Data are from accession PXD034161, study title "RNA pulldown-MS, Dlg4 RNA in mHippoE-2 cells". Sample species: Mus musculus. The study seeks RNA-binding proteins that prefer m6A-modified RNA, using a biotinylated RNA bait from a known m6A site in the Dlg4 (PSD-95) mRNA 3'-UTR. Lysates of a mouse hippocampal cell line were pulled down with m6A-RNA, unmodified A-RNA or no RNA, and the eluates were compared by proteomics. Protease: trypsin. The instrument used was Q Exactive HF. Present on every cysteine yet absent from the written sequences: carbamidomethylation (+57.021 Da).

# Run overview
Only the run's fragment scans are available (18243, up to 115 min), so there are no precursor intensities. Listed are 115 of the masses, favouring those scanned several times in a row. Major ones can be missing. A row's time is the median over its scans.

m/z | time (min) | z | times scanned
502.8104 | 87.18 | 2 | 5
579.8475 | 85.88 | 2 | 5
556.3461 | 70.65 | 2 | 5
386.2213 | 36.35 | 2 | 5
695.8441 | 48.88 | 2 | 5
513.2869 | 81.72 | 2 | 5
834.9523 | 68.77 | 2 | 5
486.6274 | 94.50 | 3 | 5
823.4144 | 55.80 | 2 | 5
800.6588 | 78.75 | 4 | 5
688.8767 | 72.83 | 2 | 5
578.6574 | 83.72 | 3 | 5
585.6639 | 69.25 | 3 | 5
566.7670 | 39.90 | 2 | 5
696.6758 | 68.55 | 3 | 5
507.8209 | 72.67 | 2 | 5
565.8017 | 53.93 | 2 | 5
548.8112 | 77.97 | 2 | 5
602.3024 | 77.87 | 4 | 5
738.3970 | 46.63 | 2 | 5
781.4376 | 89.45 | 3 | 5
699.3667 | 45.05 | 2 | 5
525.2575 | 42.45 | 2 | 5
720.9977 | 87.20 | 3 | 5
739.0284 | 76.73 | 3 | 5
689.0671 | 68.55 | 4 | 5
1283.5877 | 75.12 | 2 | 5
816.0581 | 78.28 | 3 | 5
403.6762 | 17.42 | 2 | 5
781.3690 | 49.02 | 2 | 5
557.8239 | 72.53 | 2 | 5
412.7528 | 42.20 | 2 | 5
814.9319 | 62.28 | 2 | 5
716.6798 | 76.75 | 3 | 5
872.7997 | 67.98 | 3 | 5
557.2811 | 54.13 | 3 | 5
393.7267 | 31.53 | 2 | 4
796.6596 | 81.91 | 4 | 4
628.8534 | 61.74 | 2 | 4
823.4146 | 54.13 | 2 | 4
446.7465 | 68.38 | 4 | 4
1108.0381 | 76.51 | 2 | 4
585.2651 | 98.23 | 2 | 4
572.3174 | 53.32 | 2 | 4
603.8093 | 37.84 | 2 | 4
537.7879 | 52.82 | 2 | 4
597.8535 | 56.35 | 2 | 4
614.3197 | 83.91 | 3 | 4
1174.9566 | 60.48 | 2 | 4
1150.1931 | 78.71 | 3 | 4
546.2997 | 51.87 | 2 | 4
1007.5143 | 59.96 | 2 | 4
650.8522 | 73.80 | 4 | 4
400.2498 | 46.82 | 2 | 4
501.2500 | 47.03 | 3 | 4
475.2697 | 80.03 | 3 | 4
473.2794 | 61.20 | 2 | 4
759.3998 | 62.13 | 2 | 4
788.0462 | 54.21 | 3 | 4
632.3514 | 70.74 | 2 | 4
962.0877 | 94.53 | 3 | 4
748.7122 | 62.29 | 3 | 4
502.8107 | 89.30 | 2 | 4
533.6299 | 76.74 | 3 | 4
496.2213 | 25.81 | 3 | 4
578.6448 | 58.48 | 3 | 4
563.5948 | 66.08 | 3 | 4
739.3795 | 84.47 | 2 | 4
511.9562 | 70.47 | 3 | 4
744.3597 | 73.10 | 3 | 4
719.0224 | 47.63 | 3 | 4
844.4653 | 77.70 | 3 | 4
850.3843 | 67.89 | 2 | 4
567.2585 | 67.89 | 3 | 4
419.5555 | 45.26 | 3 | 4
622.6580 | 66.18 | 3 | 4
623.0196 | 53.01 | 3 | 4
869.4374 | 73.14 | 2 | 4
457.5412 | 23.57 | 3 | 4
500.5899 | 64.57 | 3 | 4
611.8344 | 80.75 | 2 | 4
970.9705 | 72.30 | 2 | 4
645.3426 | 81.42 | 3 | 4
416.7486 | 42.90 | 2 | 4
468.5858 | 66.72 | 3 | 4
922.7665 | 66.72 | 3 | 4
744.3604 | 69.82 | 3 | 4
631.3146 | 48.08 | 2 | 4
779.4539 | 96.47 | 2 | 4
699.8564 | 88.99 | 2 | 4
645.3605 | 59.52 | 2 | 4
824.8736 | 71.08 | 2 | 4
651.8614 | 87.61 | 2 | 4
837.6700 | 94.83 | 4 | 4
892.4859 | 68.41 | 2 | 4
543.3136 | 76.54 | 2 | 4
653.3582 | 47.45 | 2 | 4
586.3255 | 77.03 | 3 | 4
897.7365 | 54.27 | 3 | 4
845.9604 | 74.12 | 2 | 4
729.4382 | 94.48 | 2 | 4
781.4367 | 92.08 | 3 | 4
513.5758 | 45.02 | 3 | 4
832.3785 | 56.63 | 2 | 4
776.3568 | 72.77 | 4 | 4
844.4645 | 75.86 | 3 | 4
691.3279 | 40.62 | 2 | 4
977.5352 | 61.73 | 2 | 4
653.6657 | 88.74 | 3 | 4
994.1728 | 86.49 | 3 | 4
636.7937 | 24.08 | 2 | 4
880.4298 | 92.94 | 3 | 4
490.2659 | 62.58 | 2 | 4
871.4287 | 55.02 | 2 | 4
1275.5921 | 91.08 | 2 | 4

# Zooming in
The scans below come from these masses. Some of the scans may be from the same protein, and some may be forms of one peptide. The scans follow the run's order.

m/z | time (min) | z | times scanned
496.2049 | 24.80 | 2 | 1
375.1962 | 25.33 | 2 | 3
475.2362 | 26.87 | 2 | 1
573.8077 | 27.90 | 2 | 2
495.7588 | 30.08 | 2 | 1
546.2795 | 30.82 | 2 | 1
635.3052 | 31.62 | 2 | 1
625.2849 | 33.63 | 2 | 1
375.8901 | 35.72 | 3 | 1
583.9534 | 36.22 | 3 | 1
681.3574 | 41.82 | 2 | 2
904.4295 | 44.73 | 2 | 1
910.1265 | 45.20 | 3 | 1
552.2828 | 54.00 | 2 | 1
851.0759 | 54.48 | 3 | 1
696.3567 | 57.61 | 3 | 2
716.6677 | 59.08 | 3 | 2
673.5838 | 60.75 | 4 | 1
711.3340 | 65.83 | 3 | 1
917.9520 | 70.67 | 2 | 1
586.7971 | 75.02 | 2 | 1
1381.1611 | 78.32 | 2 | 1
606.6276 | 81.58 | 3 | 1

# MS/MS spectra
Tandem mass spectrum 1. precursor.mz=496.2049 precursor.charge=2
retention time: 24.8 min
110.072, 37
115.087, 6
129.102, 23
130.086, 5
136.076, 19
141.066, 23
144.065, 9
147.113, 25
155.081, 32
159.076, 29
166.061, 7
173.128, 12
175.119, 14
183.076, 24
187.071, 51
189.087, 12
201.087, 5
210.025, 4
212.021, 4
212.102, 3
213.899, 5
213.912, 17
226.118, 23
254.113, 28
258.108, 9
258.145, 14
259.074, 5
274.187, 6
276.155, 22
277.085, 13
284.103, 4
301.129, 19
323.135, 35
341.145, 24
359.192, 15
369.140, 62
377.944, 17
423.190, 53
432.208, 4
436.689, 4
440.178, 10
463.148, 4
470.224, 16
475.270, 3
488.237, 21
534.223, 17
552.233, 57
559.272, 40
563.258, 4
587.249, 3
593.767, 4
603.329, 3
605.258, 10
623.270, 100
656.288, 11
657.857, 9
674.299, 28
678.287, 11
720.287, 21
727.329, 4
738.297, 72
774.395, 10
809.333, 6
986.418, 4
ID: [-17.0265]-QAADAEM[+15.9949]EK (confidence 99%)
Labelled peaks: 129.10 [y1-H2O], 130.09 [y1-NH3], 147.11 [y1], 155.08 [a2], 159.08 [internal-AD-CO], 183.08 [b2], 187.07 [internal-AD], 201.09 [internal-AE], 226.12 [a3], 254.11 [b3], 258.11 [internal-AAD], 258.15 [y2-H2O], 259.07 [internal-EM[+15.9949]-H2O], 276.16 [y2], 277.09 [internal-EM[+15.9949]], 341.15 [a4], 359.19 [y3-CH4SO], 369.14 [b4], 423.19 [y3], 440.18 [b5], 463.15 [internal-DAEM[+15.9949]], 488.24 [y4-CH4SO], 534.22 [y4-H2O], 552.23 [y4], 559.27 [y5-CH4SO], 605.26 [y5-H2O], 623.27 [y5], 674.30 [y6-CH4SO], 720.29 [y6-H2O], 738.30 [y6], 809.33 [y7]

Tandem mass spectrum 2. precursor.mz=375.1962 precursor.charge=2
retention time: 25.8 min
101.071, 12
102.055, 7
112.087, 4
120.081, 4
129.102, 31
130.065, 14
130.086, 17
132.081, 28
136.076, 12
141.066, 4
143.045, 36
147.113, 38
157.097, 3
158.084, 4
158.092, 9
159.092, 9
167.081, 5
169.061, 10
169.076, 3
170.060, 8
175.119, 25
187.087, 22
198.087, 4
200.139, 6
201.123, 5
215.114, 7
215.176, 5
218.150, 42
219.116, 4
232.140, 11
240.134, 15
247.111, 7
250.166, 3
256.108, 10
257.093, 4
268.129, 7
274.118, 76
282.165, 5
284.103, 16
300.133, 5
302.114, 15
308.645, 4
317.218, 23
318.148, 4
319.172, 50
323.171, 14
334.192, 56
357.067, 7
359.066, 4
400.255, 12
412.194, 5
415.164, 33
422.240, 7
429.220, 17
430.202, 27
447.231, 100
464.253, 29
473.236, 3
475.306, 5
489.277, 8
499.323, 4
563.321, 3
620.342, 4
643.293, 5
ID: EGVM[+15.9949]VAK (confidence 99%)
Labelled peaks: 102.06 [a1], 129.10 [y1-H2O], 130.09 [y1-NH3], 147.11 [y1], 169.06 [b2-H2O], 200.14 [y2-H2O], 201.12 [y2-NH3], 218.15 [y2], 250.17 [y5-CH4SO^2+], 268.13 [b3-H2O], 282.17 [y5^2+], 317.22 [y3], 318.15 [internal-M[+15.9949]VA], 400.26 [y4-CH4SO], 415.16 [b4-H2O], 447.23 [y4-NH3], 464.25 [y4], 499.32 [y5-CH4SO], 563.32 [y5], 620.34 [y6]

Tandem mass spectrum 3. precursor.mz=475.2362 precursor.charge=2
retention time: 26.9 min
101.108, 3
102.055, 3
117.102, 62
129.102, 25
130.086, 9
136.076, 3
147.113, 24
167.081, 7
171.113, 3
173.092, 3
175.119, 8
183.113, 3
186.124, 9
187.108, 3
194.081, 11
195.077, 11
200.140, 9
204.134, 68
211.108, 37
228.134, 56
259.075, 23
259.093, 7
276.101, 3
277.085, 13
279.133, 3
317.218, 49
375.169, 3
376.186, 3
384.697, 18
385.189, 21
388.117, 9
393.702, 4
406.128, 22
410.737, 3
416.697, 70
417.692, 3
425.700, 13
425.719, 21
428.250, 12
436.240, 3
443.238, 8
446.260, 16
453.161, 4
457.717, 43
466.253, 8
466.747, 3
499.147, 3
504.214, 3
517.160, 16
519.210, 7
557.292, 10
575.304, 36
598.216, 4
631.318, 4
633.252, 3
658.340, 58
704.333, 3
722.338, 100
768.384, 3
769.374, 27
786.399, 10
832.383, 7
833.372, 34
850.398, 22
ID: VQM[+15.9949]EELGK (confidence 99%)
Labelled peaks: 101.11 [imm(K)], 102.06 [imm(E)], 129.10 [y1-H2O], 130.09 [y1-NH3], 147.11 [y1], 171.11 [internal-LG], 186.12 [y2-H2O], 187.11 [y2-NH3], 200.14 [a2], 204.13 [y2], 211.11 [b2-NH3], 228.13 [b2], 259.08 [internal-M[+15.9949]E-H2O], 259.09 [internal-EE], 276.10 [internal-QM[+15.9949]], 277.09 [internal-M[+15.9949]E], 317.22 [y3], 375.17 [b3], 388.12 [internal-M[+15.9949]EE-H2O], 393.70 [y7-CH4SO^2+], 406.13 [internal-M[+15.9949]EE], 416.70 [y7-H2O^2+], 425.70 [y7^2+], 428.25 [y4-H2O], 443.24 [parent-CH4SO^2+], 446.26 [y4], 504.21 [b4], 519.21 [internal-M[+15.9949]EEL], 557.29 [y5-H2O], 575.30 [y5], 633.25 [b5], 658.34 [y6-CH4SO], 704.33 [y6-H2O], 722.34 [y6], 786.40 [y7-CH4SO], 832.38 [y7-H2O], 833.37 [y7-NH3], 850.40 [y7]

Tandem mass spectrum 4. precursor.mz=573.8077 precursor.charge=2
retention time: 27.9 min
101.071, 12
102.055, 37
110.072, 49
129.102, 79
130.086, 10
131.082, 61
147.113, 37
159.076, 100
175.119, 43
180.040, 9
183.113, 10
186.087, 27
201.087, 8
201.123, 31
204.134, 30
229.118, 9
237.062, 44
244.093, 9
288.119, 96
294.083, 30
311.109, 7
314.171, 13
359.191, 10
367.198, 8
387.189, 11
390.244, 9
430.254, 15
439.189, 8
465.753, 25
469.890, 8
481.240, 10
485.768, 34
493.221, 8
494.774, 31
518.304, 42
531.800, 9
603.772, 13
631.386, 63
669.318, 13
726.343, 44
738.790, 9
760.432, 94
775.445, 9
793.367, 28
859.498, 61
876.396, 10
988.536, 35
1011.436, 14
ID: SAEVELQSKR (confidence 99%)
Labelled peaks: 101.07 [imm(Q)], 102.06 [imm(E)], 131.08 [a2], 159.08 [b2], 175.12 [y1], 201.09 [internal-AE], 201.12 [internal-EV-CO], 229.12 [internal-EV], 288.12 [b3], 359.19 [a4], 387.19 [b4], 390.24 [y3], 430.25 [y7^2+], 485.77 [y8-H2O^2+], 494.77 [y8^2+], 518.30 [y4], 631.39 [y5], 760.43 [y6], 859.50 [y7], 988.54 [y8]

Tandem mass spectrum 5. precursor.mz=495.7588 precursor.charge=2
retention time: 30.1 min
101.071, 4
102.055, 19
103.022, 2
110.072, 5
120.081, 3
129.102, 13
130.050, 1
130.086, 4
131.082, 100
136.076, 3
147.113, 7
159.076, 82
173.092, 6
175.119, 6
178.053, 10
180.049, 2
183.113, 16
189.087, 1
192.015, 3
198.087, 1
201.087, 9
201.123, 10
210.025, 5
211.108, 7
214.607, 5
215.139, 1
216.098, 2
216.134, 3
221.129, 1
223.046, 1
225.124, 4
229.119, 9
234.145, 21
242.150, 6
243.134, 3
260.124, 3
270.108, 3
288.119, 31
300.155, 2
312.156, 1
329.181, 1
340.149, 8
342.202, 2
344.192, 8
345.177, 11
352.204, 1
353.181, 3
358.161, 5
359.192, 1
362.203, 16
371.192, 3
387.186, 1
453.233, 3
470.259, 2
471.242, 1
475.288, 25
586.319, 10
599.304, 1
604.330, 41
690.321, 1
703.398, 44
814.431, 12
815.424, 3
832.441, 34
Compared with scan 4, this peptide measures about 156.10 Da lighter. The peaks in common include scan 4's b2, b3 and b4. Shifted by that mass: scan 4's y3 to 234.15 (y2 here), y4 to 362.20 (y3 here), y5 to 475.29 (y4 here), y6 to 604.33 (y5 here), y7 to 703.40 (y6 here).
ID: SAEVELQSK (confidence 99%)
Labelled peaks: 101.07 [imm(Q)], 102.06 [imm(E)], 129.10 [y1-H2O], 130.09 [y1-NH3], 131.08 [a2], 147.11 [y1], 159.08 [b2], 173.09 [internal-AE-CO], 198.09 [internal-QS-H2O], 201.09 [internal-AE], 201.12 [internal-EV-CO], 211.11 [internal-EV-H2O], 215.14 [internal-EL-CO], 216.10 [internal-QS], 216.13 [y2-H2O], 225.12 [internal-EL-H2O], 229.12 [internal-EV], 234.15 [y2], 242.15 [internal-LQ], 243.13 [internal-EL], 260.12 [a3], 270.11 [b3-H2O], 288.12 [b3], 300.16 [internal-AEV], 329.18 [internal-LQS], 340.15 [internal-EVE-H2O], 342.20 [internal-VEL], 344.19 [y3-H2O], 345.18 [y3-NH3], 352.20 [y6^2+], 353.18 [internal-ELQ-H2O], 358.16 [internal-EVE], 359.19 [a4], 362.20 [y3], 371.19 [internal-ELQ], 387.19 [b4], 470.26 [internal-VELQ], 471.24 [internal-EVEL], 475.29 [y4], 586.32 [y5-H2O], 604.33 [y5], 703.40 [y6], 814.43 [y7-H2O], 832.44 [y7]

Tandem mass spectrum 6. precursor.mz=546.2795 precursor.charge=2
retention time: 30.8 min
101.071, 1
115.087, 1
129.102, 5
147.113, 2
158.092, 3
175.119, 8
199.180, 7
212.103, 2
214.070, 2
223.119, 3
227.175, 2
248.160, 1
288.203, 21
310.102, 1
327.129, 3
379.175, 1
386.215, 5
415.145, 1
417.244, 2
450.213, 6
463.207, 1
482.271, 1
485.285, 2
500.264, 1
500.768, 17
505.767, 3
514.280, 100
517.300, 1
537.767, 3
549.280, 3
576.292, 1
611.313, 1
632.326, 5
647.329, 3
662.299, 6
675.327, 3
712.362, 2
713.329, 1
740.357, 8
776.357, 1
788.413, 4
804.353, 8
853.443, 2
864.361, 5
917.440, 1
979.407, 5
ID: M[+15.9949]RIEEEIR (confidence 99%)
Labelled peaks: 158.09 [y1-NH3], 175.12 [y1], 288.20 [y2], 417.24 [y3], 450.21 [b7-H2O^2+], 482.27 [b4-CH4SO], 514.28 [parent-CH4SO^2+], 537.77 [parent-NH3^2+], 611.31 [b5-CH4SO], 675.33 [y5], 740.36 [b6-CH4SO], 776.36 [a6], 788.41 [y6], 804.35 [b6], 853.44 [b7-CH4SO], 917.44 [b7]

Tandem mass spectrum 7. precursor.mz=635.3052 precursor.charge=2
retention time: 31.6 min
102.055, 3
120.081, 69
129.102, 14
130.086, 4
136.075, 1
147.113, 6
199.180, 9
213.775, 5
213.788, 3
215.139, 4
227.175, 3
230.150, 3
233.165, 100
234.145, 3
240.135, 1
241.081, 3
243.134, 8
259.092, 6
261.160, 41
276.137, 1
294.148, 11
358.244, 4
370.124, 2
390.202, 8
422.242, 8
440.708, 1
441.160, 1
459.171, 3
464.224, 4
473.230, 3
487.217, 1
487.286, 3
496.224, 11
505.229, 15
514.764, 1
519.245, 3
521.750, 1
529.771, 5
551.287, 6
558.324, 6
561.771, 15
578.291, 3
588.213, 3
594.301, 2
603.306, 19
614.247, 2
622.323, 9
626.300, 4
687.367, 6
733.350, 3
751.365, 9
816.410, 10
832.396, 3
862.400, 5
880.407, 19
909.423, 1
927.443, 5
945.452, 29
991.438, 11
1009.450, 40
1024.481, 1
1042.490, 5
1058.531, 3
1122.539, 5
ID: FLEEEAEKM[+15.9949]K (confidence 99%)
Labelled peaks: 102.06 [imm(E)], 120.08 [imm(F)], 129.10 [y1-H2O], 130.09 [y1-NH3], 147.11 [y1], 215.14 [internal-LE-CO], 230.15 [y2-CH4SO], 233.17 [a2], 241.08 [internal-EE-H2O], 243.13 [internal-LE], 259.09 [internal-EE], 261.16 [b2], 276.14 [y2-H2O], 294.15 [y2], 358.24 [y3-CH4SO], 390.20 [b3], 422.24 [y3], 440.71 [y7^2+], 459.17 [internal-EEEA], 473.23 [y8-CH4SO^2+], 487.29 [y4-CH4SO], 496.22 [y8-H2O^2+], 505.23 [y8^2+], 519.25 [b4], 529.77 [y9-CH4SO^2+], 551.29 [y4], 558.32 [y5-CH4SO], 561.77 [y9^2+], 603.31 [parent-CH4SO^2+], 622.32 [y5], 626.30 [parent-H2O^2+], 687.37 [y6-CH4SO], 733.35 [y6-H2O], 751.37 [y6], 816.41 [y7-CH4SO], 862.40 [y7-H2O], 880.41 [y7], 945.45 [y8-CH4SO], 991.44 [y8-H2O], 1009.45 [y8], 1058.53 [y9-CH4SO], 1122.54 [y9]

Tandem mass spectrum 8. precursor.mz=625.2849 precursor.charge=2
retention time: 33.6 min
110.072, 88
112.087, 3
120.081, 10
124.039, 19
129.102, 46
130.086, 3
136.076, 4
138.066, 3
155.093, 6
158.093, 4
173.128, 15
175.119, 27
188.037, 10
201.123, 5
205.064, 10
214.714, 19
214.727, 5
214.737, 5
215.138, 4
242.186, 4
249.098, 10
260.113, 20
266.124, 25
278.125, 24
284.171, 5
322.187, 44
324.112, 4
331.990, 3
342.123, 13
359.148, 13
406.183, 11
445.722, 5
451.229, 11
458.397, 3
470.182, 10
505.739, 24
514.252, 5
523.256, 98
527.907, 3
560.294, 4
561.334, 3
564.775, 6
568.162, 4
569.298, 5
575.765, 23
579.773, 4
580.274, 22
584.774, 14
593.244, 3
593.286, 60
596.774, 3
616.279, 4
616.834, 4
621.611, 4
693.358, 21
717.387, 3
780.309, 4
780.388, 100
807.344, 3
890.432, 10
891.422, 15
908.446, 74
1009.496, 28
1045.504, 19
ID: GM[+15.9949]HQSIEEFR (confidence 99%)
Labelled peaks: 110.07 [imm(H)], 112.09 [imm(R-NH3)], 120.08 [imm(F)], 158.09 [y1-NH3], 173.13 [internal-SI-CO], 175.12 [y1], 201.12 [internal-SI], 205.06 [b2], 266.12 [internal-HQ], 278.13 [b3-CH4SO], 322.19 [y2], 324.11 [b3-H2O], 342.12 [b3], 406.18 [b4-CH4SO], 445.72 [y7-H2O^2+], 451.23 [y3], 470.18 [b4], 514.25 [y8-H2O^2+], 523.26 [y8^2+], 564.78 [y9-CH4SO^2+], 580.27 [y4], 593.29 [parent-CH4SO^2+], 596.77 [y9^2+], 616.28 [parent-H2O^2+], 693.36 [y5], 780.39 [y6], 890.43 [y7-H2O], 891.42 [y7-NH3], 908.45 [y7], 1045.50 [y8]

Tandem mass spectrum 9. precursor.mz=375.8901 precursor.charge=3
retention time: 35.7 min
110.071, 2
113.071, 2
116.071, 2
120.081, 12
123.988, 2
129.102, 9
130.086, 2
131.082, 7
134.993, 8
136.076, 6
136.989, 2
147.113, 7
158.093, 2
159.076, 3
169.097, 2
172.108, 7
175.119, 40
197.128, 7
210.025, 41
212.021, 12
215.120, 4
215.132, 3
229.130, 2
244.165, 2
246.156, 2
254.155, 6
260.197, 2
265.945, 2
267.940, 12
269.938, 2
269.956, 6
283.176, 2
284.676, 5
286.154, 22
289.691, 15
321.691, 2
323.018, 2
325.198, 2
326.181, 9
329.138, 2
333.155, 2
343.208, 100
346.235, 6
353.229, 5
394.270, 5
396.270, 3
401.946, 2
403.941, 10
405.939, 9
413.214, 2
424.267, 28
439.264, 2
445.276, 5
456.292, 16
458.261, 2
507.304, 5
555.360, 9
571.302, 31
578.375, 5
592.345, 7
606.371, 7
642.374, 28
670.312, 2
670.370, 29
ID: RPVAM[+15.9949]VIPAR (confidence 99%)
Labelled peaks: 158.09 [y1-NH3], 169.10 [internal-PA], 172.11 [y3^2+], 175.12 [y1], 197.13 [internal-PV], 229.13 [y2-NH3], 246.16 [y2], 286.15 [b5^2+], 325.20 [y3-H2O], 326.18 [y3-NH3], 343.21 [y3], 353.23 [b3], 396.27 [a4], 424.27 [b4], 439.26 [y4-NH3], 456.29 [y4], 507.30 [b5-CH4SO], 555.36 [y5], 571.30 [b5], 606.37 [b6-CH4SO], 642.37 [a6], 670.37 [b6]

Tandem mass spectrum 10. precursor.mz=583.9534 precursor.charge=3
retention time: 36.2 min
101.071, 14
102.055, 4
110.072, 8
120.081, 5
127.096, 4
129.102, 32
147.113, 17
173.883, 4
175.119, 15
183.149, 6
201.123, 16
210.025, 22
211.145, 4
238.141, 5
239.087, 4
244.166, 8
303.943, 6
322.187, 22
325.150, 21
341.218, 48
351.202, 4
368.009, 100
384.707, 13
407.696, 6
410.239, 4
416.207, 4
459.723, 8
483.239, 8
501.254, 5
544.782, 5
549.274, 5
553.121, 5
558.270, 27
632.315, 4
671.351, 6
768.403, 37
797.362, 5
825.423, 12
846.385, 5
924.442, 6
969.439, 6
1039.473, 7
ID: SPHVQTM[+15.9949]QGPLGCPPK (confidence 99%)
Labelled peaks: 101.07 [imm(Q)], 110.07 [imm(H)], 129.10 [y1-H2O], 147.11 [y1], 244.17 [y2], 341.22 [y3], 384.71 [y7^2+], 483.24 [y4-H2O], 501.25 [y4], 549.27 [b5], 558.27 [y5], 632.32 [b6-H2O], 671.35 [y6], 768.40 [y7], 797.36 [b7], 825.42 [y8]

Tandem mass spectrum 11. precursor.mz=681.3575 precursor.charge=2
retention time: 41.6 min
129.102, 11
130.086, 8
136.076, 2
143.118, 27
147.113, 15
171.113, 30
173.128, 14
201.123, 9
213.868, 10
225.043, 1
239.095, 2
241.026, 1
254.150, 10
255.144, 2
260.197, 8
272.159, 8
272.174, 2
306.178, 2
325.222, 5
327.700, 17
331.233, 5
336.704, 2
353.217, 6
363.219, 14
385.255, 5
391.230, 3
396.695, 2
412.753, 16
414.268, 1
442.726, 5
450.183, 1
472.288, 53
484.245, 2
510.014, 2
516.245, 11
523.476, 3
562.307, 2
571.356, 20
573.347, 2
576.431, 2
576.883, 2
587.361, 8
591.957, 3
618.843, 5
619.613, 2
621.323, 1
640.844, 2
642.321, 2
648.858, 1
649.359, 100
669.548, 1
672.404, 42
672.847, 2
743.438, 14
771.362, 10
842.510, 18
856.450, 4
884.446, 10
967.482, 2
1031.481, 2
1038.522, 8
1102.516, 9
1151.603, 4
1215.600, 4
ID: RQVEEEIM[+15.9949]ALK (confidence 99%)
Labelled peaks: 129.10 [y1-H2O], 130.09 [y1-NH3], 147.11 [y1], 260.20 [y2], 331.23 [y3], 414.27 [y4-CH4SO], 442.73 [b7^2+], 516.25 [b8^2+], 642.32 [b5], 649.36 [parent-CH4SO^2+], 672.85 [parent-NH3^2+], 771.36 [b6], 856.45 [a7], 884.45 [b7], 967.48 [b8-CH4SO], 1031.48 [b8], 1038.52 [b9-CH4SO], 1102.52 [b9], 1151.60 [b10-CH4SO], 1215.60 [b10]

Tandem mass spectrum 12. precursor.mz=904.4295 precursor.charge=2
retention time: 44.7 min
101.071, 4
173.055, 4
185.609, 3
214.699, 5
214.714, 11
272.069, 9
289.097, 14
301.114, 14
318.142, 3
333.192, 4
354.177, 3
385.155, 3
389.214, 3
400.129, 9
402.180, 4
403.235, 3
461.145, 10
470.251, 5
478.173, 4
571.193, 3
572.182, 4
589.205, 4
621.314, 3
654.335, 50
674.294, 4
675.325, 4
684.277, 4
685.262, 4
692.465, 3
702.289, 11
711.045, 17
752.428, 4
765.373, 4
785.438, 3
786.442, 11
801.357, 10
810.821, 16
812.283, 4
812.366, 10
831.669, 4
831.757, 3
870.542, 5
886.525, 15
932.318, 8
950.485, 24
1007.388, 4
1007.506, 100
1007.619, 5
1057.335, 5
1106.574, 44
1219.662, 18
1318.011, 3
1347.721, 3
ID: GDQCQLVGPAQPSHWK (confidence 99%)
Labelled peaks: 101.07 [imm(Q)], 173.06 [b2], 289.10 [internal-QC], 301.11 [b3], 333.19 [y2], 354.18 [internal-GPAQ], 402.18 [internal-CQL], 461.15 [b4], 470.25 [y3], 571.19 [b5-H2O], 572.18 [b5-NH3], 589.21 [b5], 654.34 [y5], 674.29 [a6], 684.28 [b6-H2O], 685.26 [b6-NH3], 702.29 [b6], 765.37 [y6-NH3], 801.36 [b7], 950.49 [y8], 1007.51 [y9], 1106.57 [y10], 1219.66 [y11], 1347.72 [y12]

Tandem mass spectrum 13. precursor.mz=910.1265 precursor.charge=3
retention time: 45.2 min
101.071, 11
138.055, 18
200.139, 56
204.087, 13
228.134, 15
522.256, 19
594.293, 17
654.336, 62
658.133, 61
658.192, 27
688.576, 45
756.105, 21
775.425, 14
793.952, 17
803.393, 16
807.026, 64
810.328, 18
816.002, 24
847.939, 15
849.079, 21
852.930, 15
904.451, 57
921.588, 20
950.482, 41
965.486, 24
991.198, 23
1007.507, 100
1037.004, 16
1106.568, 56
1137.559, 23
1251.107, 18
Against scan 12, this peptide measures about 920.51 Da heavier. The peaks in common include that scan's y5, y8, y9 and y10.
ID: QVEVTVHKGDQCQLVGPAQPSHWK (confidence 90%)
Labelled peaks: 101.07 [a1], 200.14 [a2], 228.13 [b2], 654.34 [y5], 803.39 [b14-NH3^2+], 852.93 [b15-NH3^2+], 904.45 [parent-NH3^3+], 950.48 [y8], 965.49 [b18-NH3^2+], 1007.51 [y9], 1037.00 [y18^2+], 1106.57 [y10], 1251.11 [y22^2+]

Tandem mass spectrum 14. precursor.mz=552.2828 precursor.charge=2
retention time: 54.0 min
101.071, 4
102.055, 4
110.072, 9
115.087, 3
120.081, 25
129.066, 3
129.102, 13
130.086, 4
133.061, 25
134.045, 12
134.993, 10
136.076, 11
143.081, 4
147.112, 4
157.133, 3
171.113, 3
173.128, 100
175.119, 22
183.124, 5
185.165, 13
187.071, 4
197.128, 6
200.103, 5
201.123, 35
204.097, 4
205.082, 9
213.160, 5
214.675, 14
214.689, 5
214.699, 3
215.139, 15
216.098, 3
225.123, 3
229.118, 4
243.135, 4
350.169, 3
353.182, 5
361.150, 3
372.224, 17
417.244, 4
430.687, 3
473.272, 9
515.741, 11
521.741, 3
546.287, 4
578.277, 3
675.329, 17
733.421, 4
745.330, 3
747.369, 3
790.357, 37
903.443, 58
ID: SILDEELQ[+0.9840]R (confidence 98%)
Labelled peaks: 102.06 [imm(E)], 173.13 [a2], 175.12 [y1], 201.12 [b2], 215.14 [internal-EL-CO], 225.12 [internal-EL-H2O], 229.12 [internal-LD], 243.14 [internal-EL], 417.24 [y3], 546.29 [y4], 675.33 [y5], 790.36 [y6], 903.44 [y7]

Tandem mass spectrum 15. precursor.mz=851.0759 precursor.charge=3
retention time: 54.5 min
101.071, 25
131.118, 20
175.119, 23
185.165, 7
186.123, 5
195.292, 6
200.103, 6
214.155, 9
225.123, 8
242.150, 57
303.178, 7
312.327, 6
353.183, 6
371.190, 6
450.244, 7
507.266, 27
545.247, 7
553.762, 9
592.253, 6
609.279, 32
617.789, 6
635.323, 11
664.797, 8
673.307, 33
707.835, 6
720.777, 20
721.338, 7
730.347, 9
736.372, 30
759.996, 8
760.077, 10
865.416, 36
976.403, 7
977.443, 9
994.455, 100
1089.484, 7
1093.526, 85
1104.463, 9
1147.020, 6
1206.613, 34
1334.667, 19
ID: LQEDKEQM[+15.9949]AQQLVEETQGFQR (confidence 99%)
Labelled peaks: 101.07 [imm(Q)], 175.12 [y1], 200.10 [internal-AQ], 214.16 [a2], 225.12 [b2-NH3], 242.15 [b2], 303.18 [y2], 353.18 [b3-H2O], 371.19 [b3], 450.24 [y3], 507.27 [y4], 545.25 [b9^2+], 609.28 [b10^2+], 635.32 [y5], 664.80 [b11-NH3^2+], 673.31 [b11^2+], 721.34 [b12-NH3^2+], 736.37 [y6], 865.42 [y7], 977.44 [y8-NH3], 994.46 [y8], 1089.48 [b9], 1093.53 [y9], 1147.02 [y19-NH3^2+], 1206.61 [y10], 1334.67 [y11]

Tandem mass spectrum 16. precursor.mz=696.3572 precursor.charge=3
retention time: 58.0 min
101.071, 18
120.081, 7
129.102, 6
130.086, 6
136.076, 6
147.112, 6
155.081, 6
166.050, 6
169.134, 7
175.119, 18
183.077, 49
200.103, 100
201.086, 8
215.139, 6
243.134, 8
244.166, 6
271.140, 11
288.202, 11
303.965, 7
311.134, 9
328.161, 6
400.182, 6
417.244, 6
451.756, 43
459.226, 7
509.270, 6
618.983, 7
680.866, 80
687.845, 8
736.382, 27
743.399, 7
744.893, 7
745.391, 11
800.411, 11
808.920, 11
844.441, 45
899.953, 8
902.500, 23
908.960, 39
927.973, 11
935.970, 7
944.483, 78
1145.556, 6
ID: AQAEAQQPVFN[+0.9840]TLRDELR (confidence 99%)
Labelled peaks: 101.07 [imm(Q)], 120.08 [imm(F)], 175.12 [y1], 183.08 [b2-NH3], 200.10 [b2], 201.09 [internal-AE], 215.14 [internal-TL], 243.13 [internal-EL], 271.14 [b3], 288.20 [y2], 328.16 [internal-AQQ], 400.18 [b4], 417.24 [y3], 451.76 [y7^2+], 459.23 [internal-PVFN[+0.9840]], 509.27 [y8^2+], 680.87 [y11^2+], 736.38 [y12-NH3^2+], 744.89 [y12^2+], 745.39 [y12^2+ isotope], 800.41 [y13-NH3^2+], 808.92 [y13^2+], 844.44 [y14^2+], 899.95 [y15-H2O^2+], 902.50 [y7], 908.96 [y15^2+], 935.97 [y16-NH3^2+], 944.48 [y16^2+]

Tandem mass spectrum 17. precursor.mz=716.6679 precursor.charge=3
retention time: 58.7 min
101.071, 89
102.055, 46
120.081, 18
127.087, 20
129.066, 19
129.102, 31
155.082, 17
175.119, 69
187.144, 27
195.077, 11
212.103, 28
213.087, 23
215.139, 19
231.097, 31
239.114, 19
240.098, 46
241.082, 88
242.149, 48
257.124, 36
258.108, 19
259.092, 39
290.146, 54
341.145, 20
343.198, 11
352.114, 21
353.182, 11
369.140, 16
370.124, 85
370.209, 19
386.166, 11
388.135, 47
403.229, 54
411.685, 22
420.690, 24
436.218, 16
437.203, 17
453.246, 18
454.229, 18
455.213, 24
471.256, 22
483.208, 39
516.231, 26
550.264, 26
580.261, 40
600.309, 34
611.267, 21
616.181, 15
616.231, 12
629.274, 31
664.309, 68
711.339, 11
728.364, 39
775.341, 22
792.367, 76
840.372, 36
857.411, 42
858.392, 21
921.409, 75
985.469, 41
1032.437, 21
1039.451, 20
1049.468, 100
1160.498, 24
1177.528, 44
ID: EEELQQTLQQEQNM[+15.9949]LDR (confidence 99%)
Labelled peaks: 101.07 [imm(Q)], 102.06 [a1], 175.12 [y1], 187.14 [internal-TL-CO], 215.14 [internal-TL], 231.10 [a2], 240.10 [internal-QE-H2O], 241.08 [b2-H2O], 242.15 [internal-LQ], 257.12 [internal-QQ], 258.11 [internal-QE], 259.09 [b2], 290.15 [y2], 343.20 [internal-QTL], 370.12 [b3-H2O], 370.21 [internal-LQQ], 386.17 [internal-QQE], 388.14 [b3], 403.23 [y3], 471.26 [internal-LQQT], 483.21 [b4-H2O], 516.23 [y8-H2O^2+], 550.26 [y4], 580.26 [y9-H2O^2+], 600.31 [y5-CH4SO], 611.27 [b5-H2O], 629.27 [b5], 664.31 [y5], 728.36 [y6-CH4SO], 775.34 [y6-NH3], 792.37 [y6], 840.37 [b7-H2O], 857.41 [y7-CH4SO], 858.39 [b7], 921.41 [y7], 985.47 [y8-CH4SO], 1032.44 [y8-NH3], 1049.47 [y8], 1160.50 [y9-NH3], 1177.53 [y9]

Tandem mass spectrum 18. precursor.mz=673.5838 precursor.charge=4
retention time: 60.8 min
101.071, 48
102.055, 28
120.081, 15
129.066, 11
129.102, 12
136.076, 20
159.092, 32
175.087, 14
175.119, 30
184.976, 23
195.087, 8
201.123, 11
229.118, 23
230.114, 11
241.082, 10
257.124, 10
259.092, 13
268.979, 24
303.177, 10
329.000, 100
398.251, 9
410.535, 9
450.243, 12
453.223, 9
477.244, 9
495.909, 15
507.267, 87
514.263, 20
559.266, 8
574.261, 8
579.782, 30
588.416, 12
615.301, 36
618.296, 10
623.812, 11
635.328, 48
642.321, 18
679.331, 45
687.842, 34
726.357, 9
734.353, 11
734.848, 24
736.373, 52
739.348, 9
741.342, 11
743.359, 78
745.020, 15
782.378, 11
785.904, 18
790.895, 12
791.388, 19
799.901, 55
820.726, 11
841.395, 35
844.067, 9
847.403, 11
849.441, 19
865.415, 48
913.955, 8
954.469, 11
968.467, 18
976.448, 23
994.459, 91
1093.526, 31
Compared with scan 15, the neutral mass is about 140.10 Da heavier. The peaks in common include that scan's y2, y3, y4, y5, y6, y7, y8 and y9. Moved by the same mass, divided by the ion's charge: scan 15's b9^2+ to 615.30 (b10^2+ here), b10^2+ to 679.33 (b11^2+ here), b11^2+ to 743.36 (b12^2+ here).
ID: RLQEDKEQMAQQLVEETQGFQR (confidence 99%)
Labelled peaks: 101.07 [imm(Q)], 102.06 [imm(E)], 120.08 [imm(F)], 175.12 [y1], 201.12 [internal-VE-CO], 229.12 [internal-VE], 230.11 [internal-TQ], 241.08 [internal-EE-H2O], 257.12 [internal-QQ], 259.09 [internal-EE], 303.18 [y2], 398.25 [b3], 410.54 [b10^3+], 450.24 [y3], 453.22 [b11^3+], 495.91 [b12^3+], 507.27 [y4], 514.26 [b8^2+], 579.78 [b9^2+], 615.30 [b10^2+], 618.30 [y5-NH3], 635.33 [y5], 642.32 [b5], 679.33 [b11^2+], 734.35 [b12-H2O^2+], 734.85 [b12-NH3^2+], 736.37 [y6], 743.36 [b12^2+], 790.90 [b13-H2O^2+], 791.39 [b13-NH3^2+], 799.90 [b13^2+], 847.40 [y7-H2O], 849.44 [b14^2+], 865.42 [y7], 913.96 [b15^2+], 976.45 [y8-H2O], 994.46 [y8], 1093.53 [y9]

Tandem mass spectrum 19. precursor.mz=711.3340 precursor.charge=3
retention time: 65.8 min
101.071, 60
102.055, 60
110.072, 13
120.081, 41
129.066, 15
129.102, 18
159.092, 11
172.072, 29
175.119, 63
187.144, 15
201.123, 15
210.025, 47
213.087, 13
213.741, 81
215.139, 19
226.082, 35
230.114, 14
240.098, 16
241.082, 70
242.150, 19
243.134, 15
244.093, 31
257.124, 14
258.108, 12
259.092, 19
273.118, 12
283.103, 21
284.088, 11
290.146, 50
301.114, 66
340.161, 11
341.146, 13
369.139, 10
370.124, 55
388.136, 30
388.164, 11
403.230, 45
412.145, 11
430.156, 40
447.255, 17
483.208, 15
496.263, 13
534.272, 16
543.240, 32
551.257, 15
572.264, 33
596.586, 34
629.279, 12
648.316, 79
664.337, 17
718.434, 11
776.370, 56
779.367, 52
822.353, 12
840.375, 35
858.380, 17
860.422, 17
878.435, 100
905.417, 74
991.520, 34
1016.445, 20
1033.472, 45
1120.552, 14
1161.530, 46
Compared with scan 17, this peptide measures about 16.00 Da lighter. The peaks in common include that scan's b2, b3, b5, b7, y1, y2 and y3. Shifted by that mass: that scan's y4 to 534.27, y5 to 648.32, y6 to 776.37, y7 to 905.42, y8 to 1033.47.
ID: EEELQQTLQQEQNMLDR (confidence 99%)
Labelled peaks: 101.07 [imm(Q)], 102.06 [a1], 175.12 [y1], 187.14 [internal-TL-CO], 215.14 [internal-TL], 230.11 [internal-QT], 240.10 [internal-QE-H2O], 241.08 [b2-H2O], 242.15 [internal-LQ], 243.13 [internal-EL], 257.12 [internal-QQ], 258.11 [internal-QE], 259.09 [b2], 273.12 [y2-NH3], 290.15 [y2], 370.12 [b3-H2O], 388.14 [b3], 403.23 [y3], 483.21 [b4-H2O], 534.27 [y4], 572.26 [y9-H2O^2+], 629.28 [b5], 648.32 [y5], 776.37 [y6], 840.38 [b7-H2O], 858.38 [b7], 905.42 [y7], 1016.45 [y8-NH3], 1033.47 [y8], 1161.53 [y9]

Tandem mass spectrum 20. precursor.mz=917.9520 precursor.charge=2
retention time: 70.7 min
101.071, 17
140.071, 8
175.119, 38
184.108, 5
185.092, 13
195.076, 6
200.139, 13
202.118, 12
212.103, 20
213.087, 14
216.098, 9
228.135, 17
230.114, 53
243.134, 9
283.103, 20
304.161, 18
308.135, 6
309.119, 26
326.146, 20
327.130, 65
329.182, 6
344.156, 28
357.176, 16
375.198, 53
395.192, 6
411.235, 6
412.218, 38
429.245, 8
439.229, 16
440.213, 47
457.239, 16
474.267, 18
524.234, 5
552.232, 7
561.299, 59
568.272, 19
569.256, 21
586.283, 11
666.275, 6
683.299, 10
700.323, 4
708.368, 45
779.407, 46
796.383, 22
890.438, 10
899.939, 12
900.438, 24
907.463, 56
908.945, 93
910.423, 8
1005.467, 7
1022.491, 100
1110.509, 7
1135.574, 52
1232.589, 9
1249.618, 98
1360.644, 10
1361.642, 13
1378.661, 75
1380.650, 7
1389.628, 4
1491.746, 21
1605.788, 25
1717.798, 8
ID: QTNLENLDQAFSVAER (confidence 99%)
Labelled peaks: 101.07 [a1], 175.12 [y1], 200.14 [internal-NL-CO], 202.12 [a2], 212.10 [b2-H2O], 213.09 [b2-NH3], 216.10 [internal-TN], 228.14 [internal-NL], 230.11 [b2], 243.13 [internal-LE], 304.16 [y2], 326.15 [b3-H2O], 327.13 [b3-NH3], 329.18 [internal-TNL], 344.16 [b3], 357.18 [internal-NLE], 375.20 [y3], 429.25 [a4], 439.23 [b4-H2O], 440.21 [b4-NH3], 457.24 [b4], 474.27 [y4], 561.30 [y5], 568.27 [b5-H2O], 569.26 [b5-NH3], 586.28 [b5], 683.30 [b6-NH3], 700.32 [b6], 708.37 [y6], 779.41 [y7], 796.38 [b7-NH3], 890.44 [y8-NH3], 907.46 [y8], 908.95 [parent-H2O^2+], 910.42 [b8-H2O], 1005.47 [y9-NH3], 1022.49 [y9], 1110.51 [b10-NH3], 1135.57 [y10], 1232.59 [y11-NH3], 1249.62 [y11], 1360.64 [y12-H2O], 1361.64 [b12], 1378.66 [y12], 1491.75 [y13], 1605.79 [y14]

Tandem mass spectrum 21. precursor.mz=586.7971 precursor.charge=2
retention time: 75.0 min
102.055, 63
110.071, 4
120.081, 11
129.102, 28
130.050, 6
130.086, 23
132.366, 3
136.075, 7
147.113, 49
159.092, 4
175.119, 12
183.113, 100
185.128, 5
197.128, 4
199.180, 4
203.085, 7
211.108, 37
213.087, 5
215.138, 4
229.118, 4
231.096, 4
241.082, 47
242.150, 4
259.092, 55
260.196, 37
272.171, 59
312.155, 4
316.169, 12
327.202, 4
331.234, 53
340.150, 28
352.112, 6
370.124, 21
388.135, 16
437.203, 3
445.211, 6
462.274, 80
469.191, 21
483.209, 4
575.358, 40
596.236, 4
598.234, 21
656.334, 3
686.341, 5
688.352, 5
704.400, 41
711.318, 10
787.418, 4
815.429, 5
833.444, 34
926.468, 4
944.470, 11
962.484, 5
Compared with scan 11, this peptide measures about 189.12 Da lighter. The peaks in common include that scan's y1, y2 and y3.
ID: [-17.0265]-QVEEEIMALK (confidence 99%)
Labelled peaks: 102.06 [imm(E)], 129.10 [y1-H2O], 130.09 [y1-NH3], 147.11 [y1], 183.11 [a2], 185.13 [internal-AL], 203.09 [internal-MA], 211.11 [b2], 229.12 [internal-VE], 231.10 [internal-EE-CO], 241.08 [internal-EE-H2O], 259.09 [internal-EE], 260.20 [y2], 312.16 [a3], 316.17 [internal-IMA], 331.23 [y3], 340.15 [b3], 370.12 [internal-EEE-H2O], 388.14 [internal-EEE], 445.21 [internal-EIMA], 462.27 [y4], 469.19 [b4], 575.36 [y5], 598.23 [b5], 704.40 [y6], 711.32 [b6], 815.43 [y7-H2O], 833.44 [y7], 944.47 [y8-H2O], 962.48 [y8]

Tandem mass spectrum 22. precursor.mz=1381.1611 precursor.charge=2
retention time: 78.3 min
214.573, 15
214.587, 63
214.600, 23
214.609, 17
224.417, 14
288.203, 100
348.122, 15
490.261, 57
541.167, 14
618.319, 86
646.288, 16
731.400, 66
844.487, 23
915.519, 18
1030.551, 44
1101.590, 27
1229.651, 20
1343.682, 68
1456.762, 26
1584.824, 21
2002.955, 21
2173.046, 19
ID: LQM[+15.9949]EAGLCEEQLNQADALLQSDIR (confidence 99%)
Labelled peaks: 288.20 [y2], 348.12 [internal-M[+15.9949]EA], 490.26 [y4], 618.32 [y5], 646.29 [b6], 731.40 [y6], 844.49 [y7], 915.52 [y8], 1030.55 [y9], 1101.59 [y10], 1229.65 [y11], 1343.68 [y12], 1456.76 [y13], 1584.82 [y14], 2002.96 [y17], 2173.05 [y19]

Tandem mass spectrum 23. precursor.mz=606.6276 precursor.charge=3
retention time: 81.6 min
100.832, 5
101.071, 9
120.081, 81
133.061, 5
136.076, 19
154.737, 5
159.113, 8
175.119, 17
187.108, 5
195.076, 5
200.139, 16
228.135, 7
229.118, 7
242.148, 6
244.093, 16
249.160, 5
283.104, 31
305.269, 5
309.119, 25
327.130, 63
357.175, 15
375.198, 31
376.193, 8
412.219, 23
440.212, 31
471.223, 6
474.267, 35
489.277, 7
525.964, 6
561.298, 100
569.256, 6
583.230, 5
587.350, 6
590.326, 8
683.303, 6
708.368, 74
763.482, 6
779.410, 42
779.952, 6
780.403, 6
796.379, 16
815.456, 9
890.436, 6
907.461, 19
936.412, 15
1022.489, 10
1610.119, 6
Relative to scan 20, the neutral mass is about 17.03 Da lighter. Recurring here: scan 20's y1, y3, y4, y5, y6, y7, y8 and y9. Shifted by that mass: that scan's b3 to 327.13, b4 to 440.21, b5 to 569.26, b6 to 683.30.
ID: [-17.0265]-QTNLENLDQAFSVAER (confidence 99%)
Labelled peaks: 101.07 [imm(Q)], 120.08 [imm(F)], 159.11 [internal-SV-CO], 175.12 [y1], 187.11 [internal-SV], 195.08 [b2-H2O], 200.14 [internal-NL-CO], 228.14 [internal-NL], 229.12 [internal-LD], 244.09 [internal-EN], 309.12 [b3-H2O], 327.13 [b3], 357.18 [internal-NLE], 375.20 [y3], 412.22 [a4], 440.21 [b4], 471.22 [internal-NLEN], 474.27 [y4], 561.30 [y5], 569.26 [b5], 683.30 [b6], 708.37 [y6], 779.41 [y7], 796.38 [b7], 890.44 [y8-NH3], 907.46 [y8], 1022.49 [y9]

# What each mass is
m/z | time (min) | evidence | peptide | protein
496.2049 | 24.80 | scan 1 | [-17.0265]-QAADAEM[+15.9949]EK | Plec
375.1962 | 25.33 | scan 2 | EGVM[+15.9949]VAK | Plec (or a close relative)
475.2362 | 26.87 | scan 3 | VQM[+15.9949]EELGK | Plec
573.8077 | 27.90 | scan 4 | SAEVELQSKR | Plec
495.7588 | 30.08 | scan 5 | SAEVELQSK | Plec
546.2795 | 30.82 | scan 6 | M[+15.9949]RIEEEIR | Plec
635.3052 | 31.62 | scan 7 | FLEEEAEKM[+15.9949]K | Plec
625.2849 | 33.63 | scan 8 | GM[+15.9949]HQSIEEFR | Plec
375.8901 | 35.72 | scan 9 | RPVAM[+15.9949]VIPAR | Plec
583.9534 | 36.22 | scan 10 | SPHVQTM[+15.9949]QGPLGCPPK | Plec
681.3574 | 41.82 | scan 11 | RQVEEEIM[+15.9949]ALK | Plec
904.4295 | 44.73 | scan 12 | GDQCQLVGPAQPSHWK | Plec
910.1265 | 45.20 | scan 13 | QVEVTVHKGDQCQLVGPAQPSHWK | Plec
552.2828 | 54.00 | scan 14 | SILDEELQ[+0.9840]R | Plec
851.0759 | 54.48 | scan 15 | LQEDKEQM[+15.9949]AQQLVEETQGFQR | Plec
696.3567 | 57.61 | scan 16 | AQAEAQQPVFN[+0.9840]TLRDELR | Plec
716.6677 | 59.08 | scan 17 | EEELQQTLQQEQNM[+15.9949]LDR | Plec
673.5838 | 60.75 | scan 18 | RLQEDKEQMAQQLVEETQGFQR | Plec
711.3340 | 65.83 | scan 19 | EEELQQTLQQEQNMLDR | Plec
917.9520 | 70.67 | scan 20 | QTNLENLDQAFSVAER | Plec
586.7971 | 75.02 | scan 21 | [-17.0265]-QVEEEIMALK | Plec
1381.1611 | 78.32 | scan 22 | LQM[+15.9949]EAGLCEEQLNQADALLQSDIR | Plec
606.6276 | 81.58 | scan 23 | [-17.0265]-QTNLENLDQAFSVAER | Plec

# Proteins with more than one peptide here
- Scans 1, 2, 3, 4, 5, 6, 7, 8, 9, 10, 11, 12, 13, 14, 15, 16, 17, 18, 19, 20, 21, 22 and 23: 21 peptides of Plectin (Plec, Q9QXS1). These scans cover residues 22-28, 102-111, 114-129, 361-376, 549-572, 705-714, 962-985, 1282-1299, 1593-1600, 1718-1727, 2066-2076, 2207-2223, 2306-2314, 2348-2356, 2380-2387, 2410-2419 and 2490-2511 of its 4691 residues. 1 of the peptides could also come from a close relative.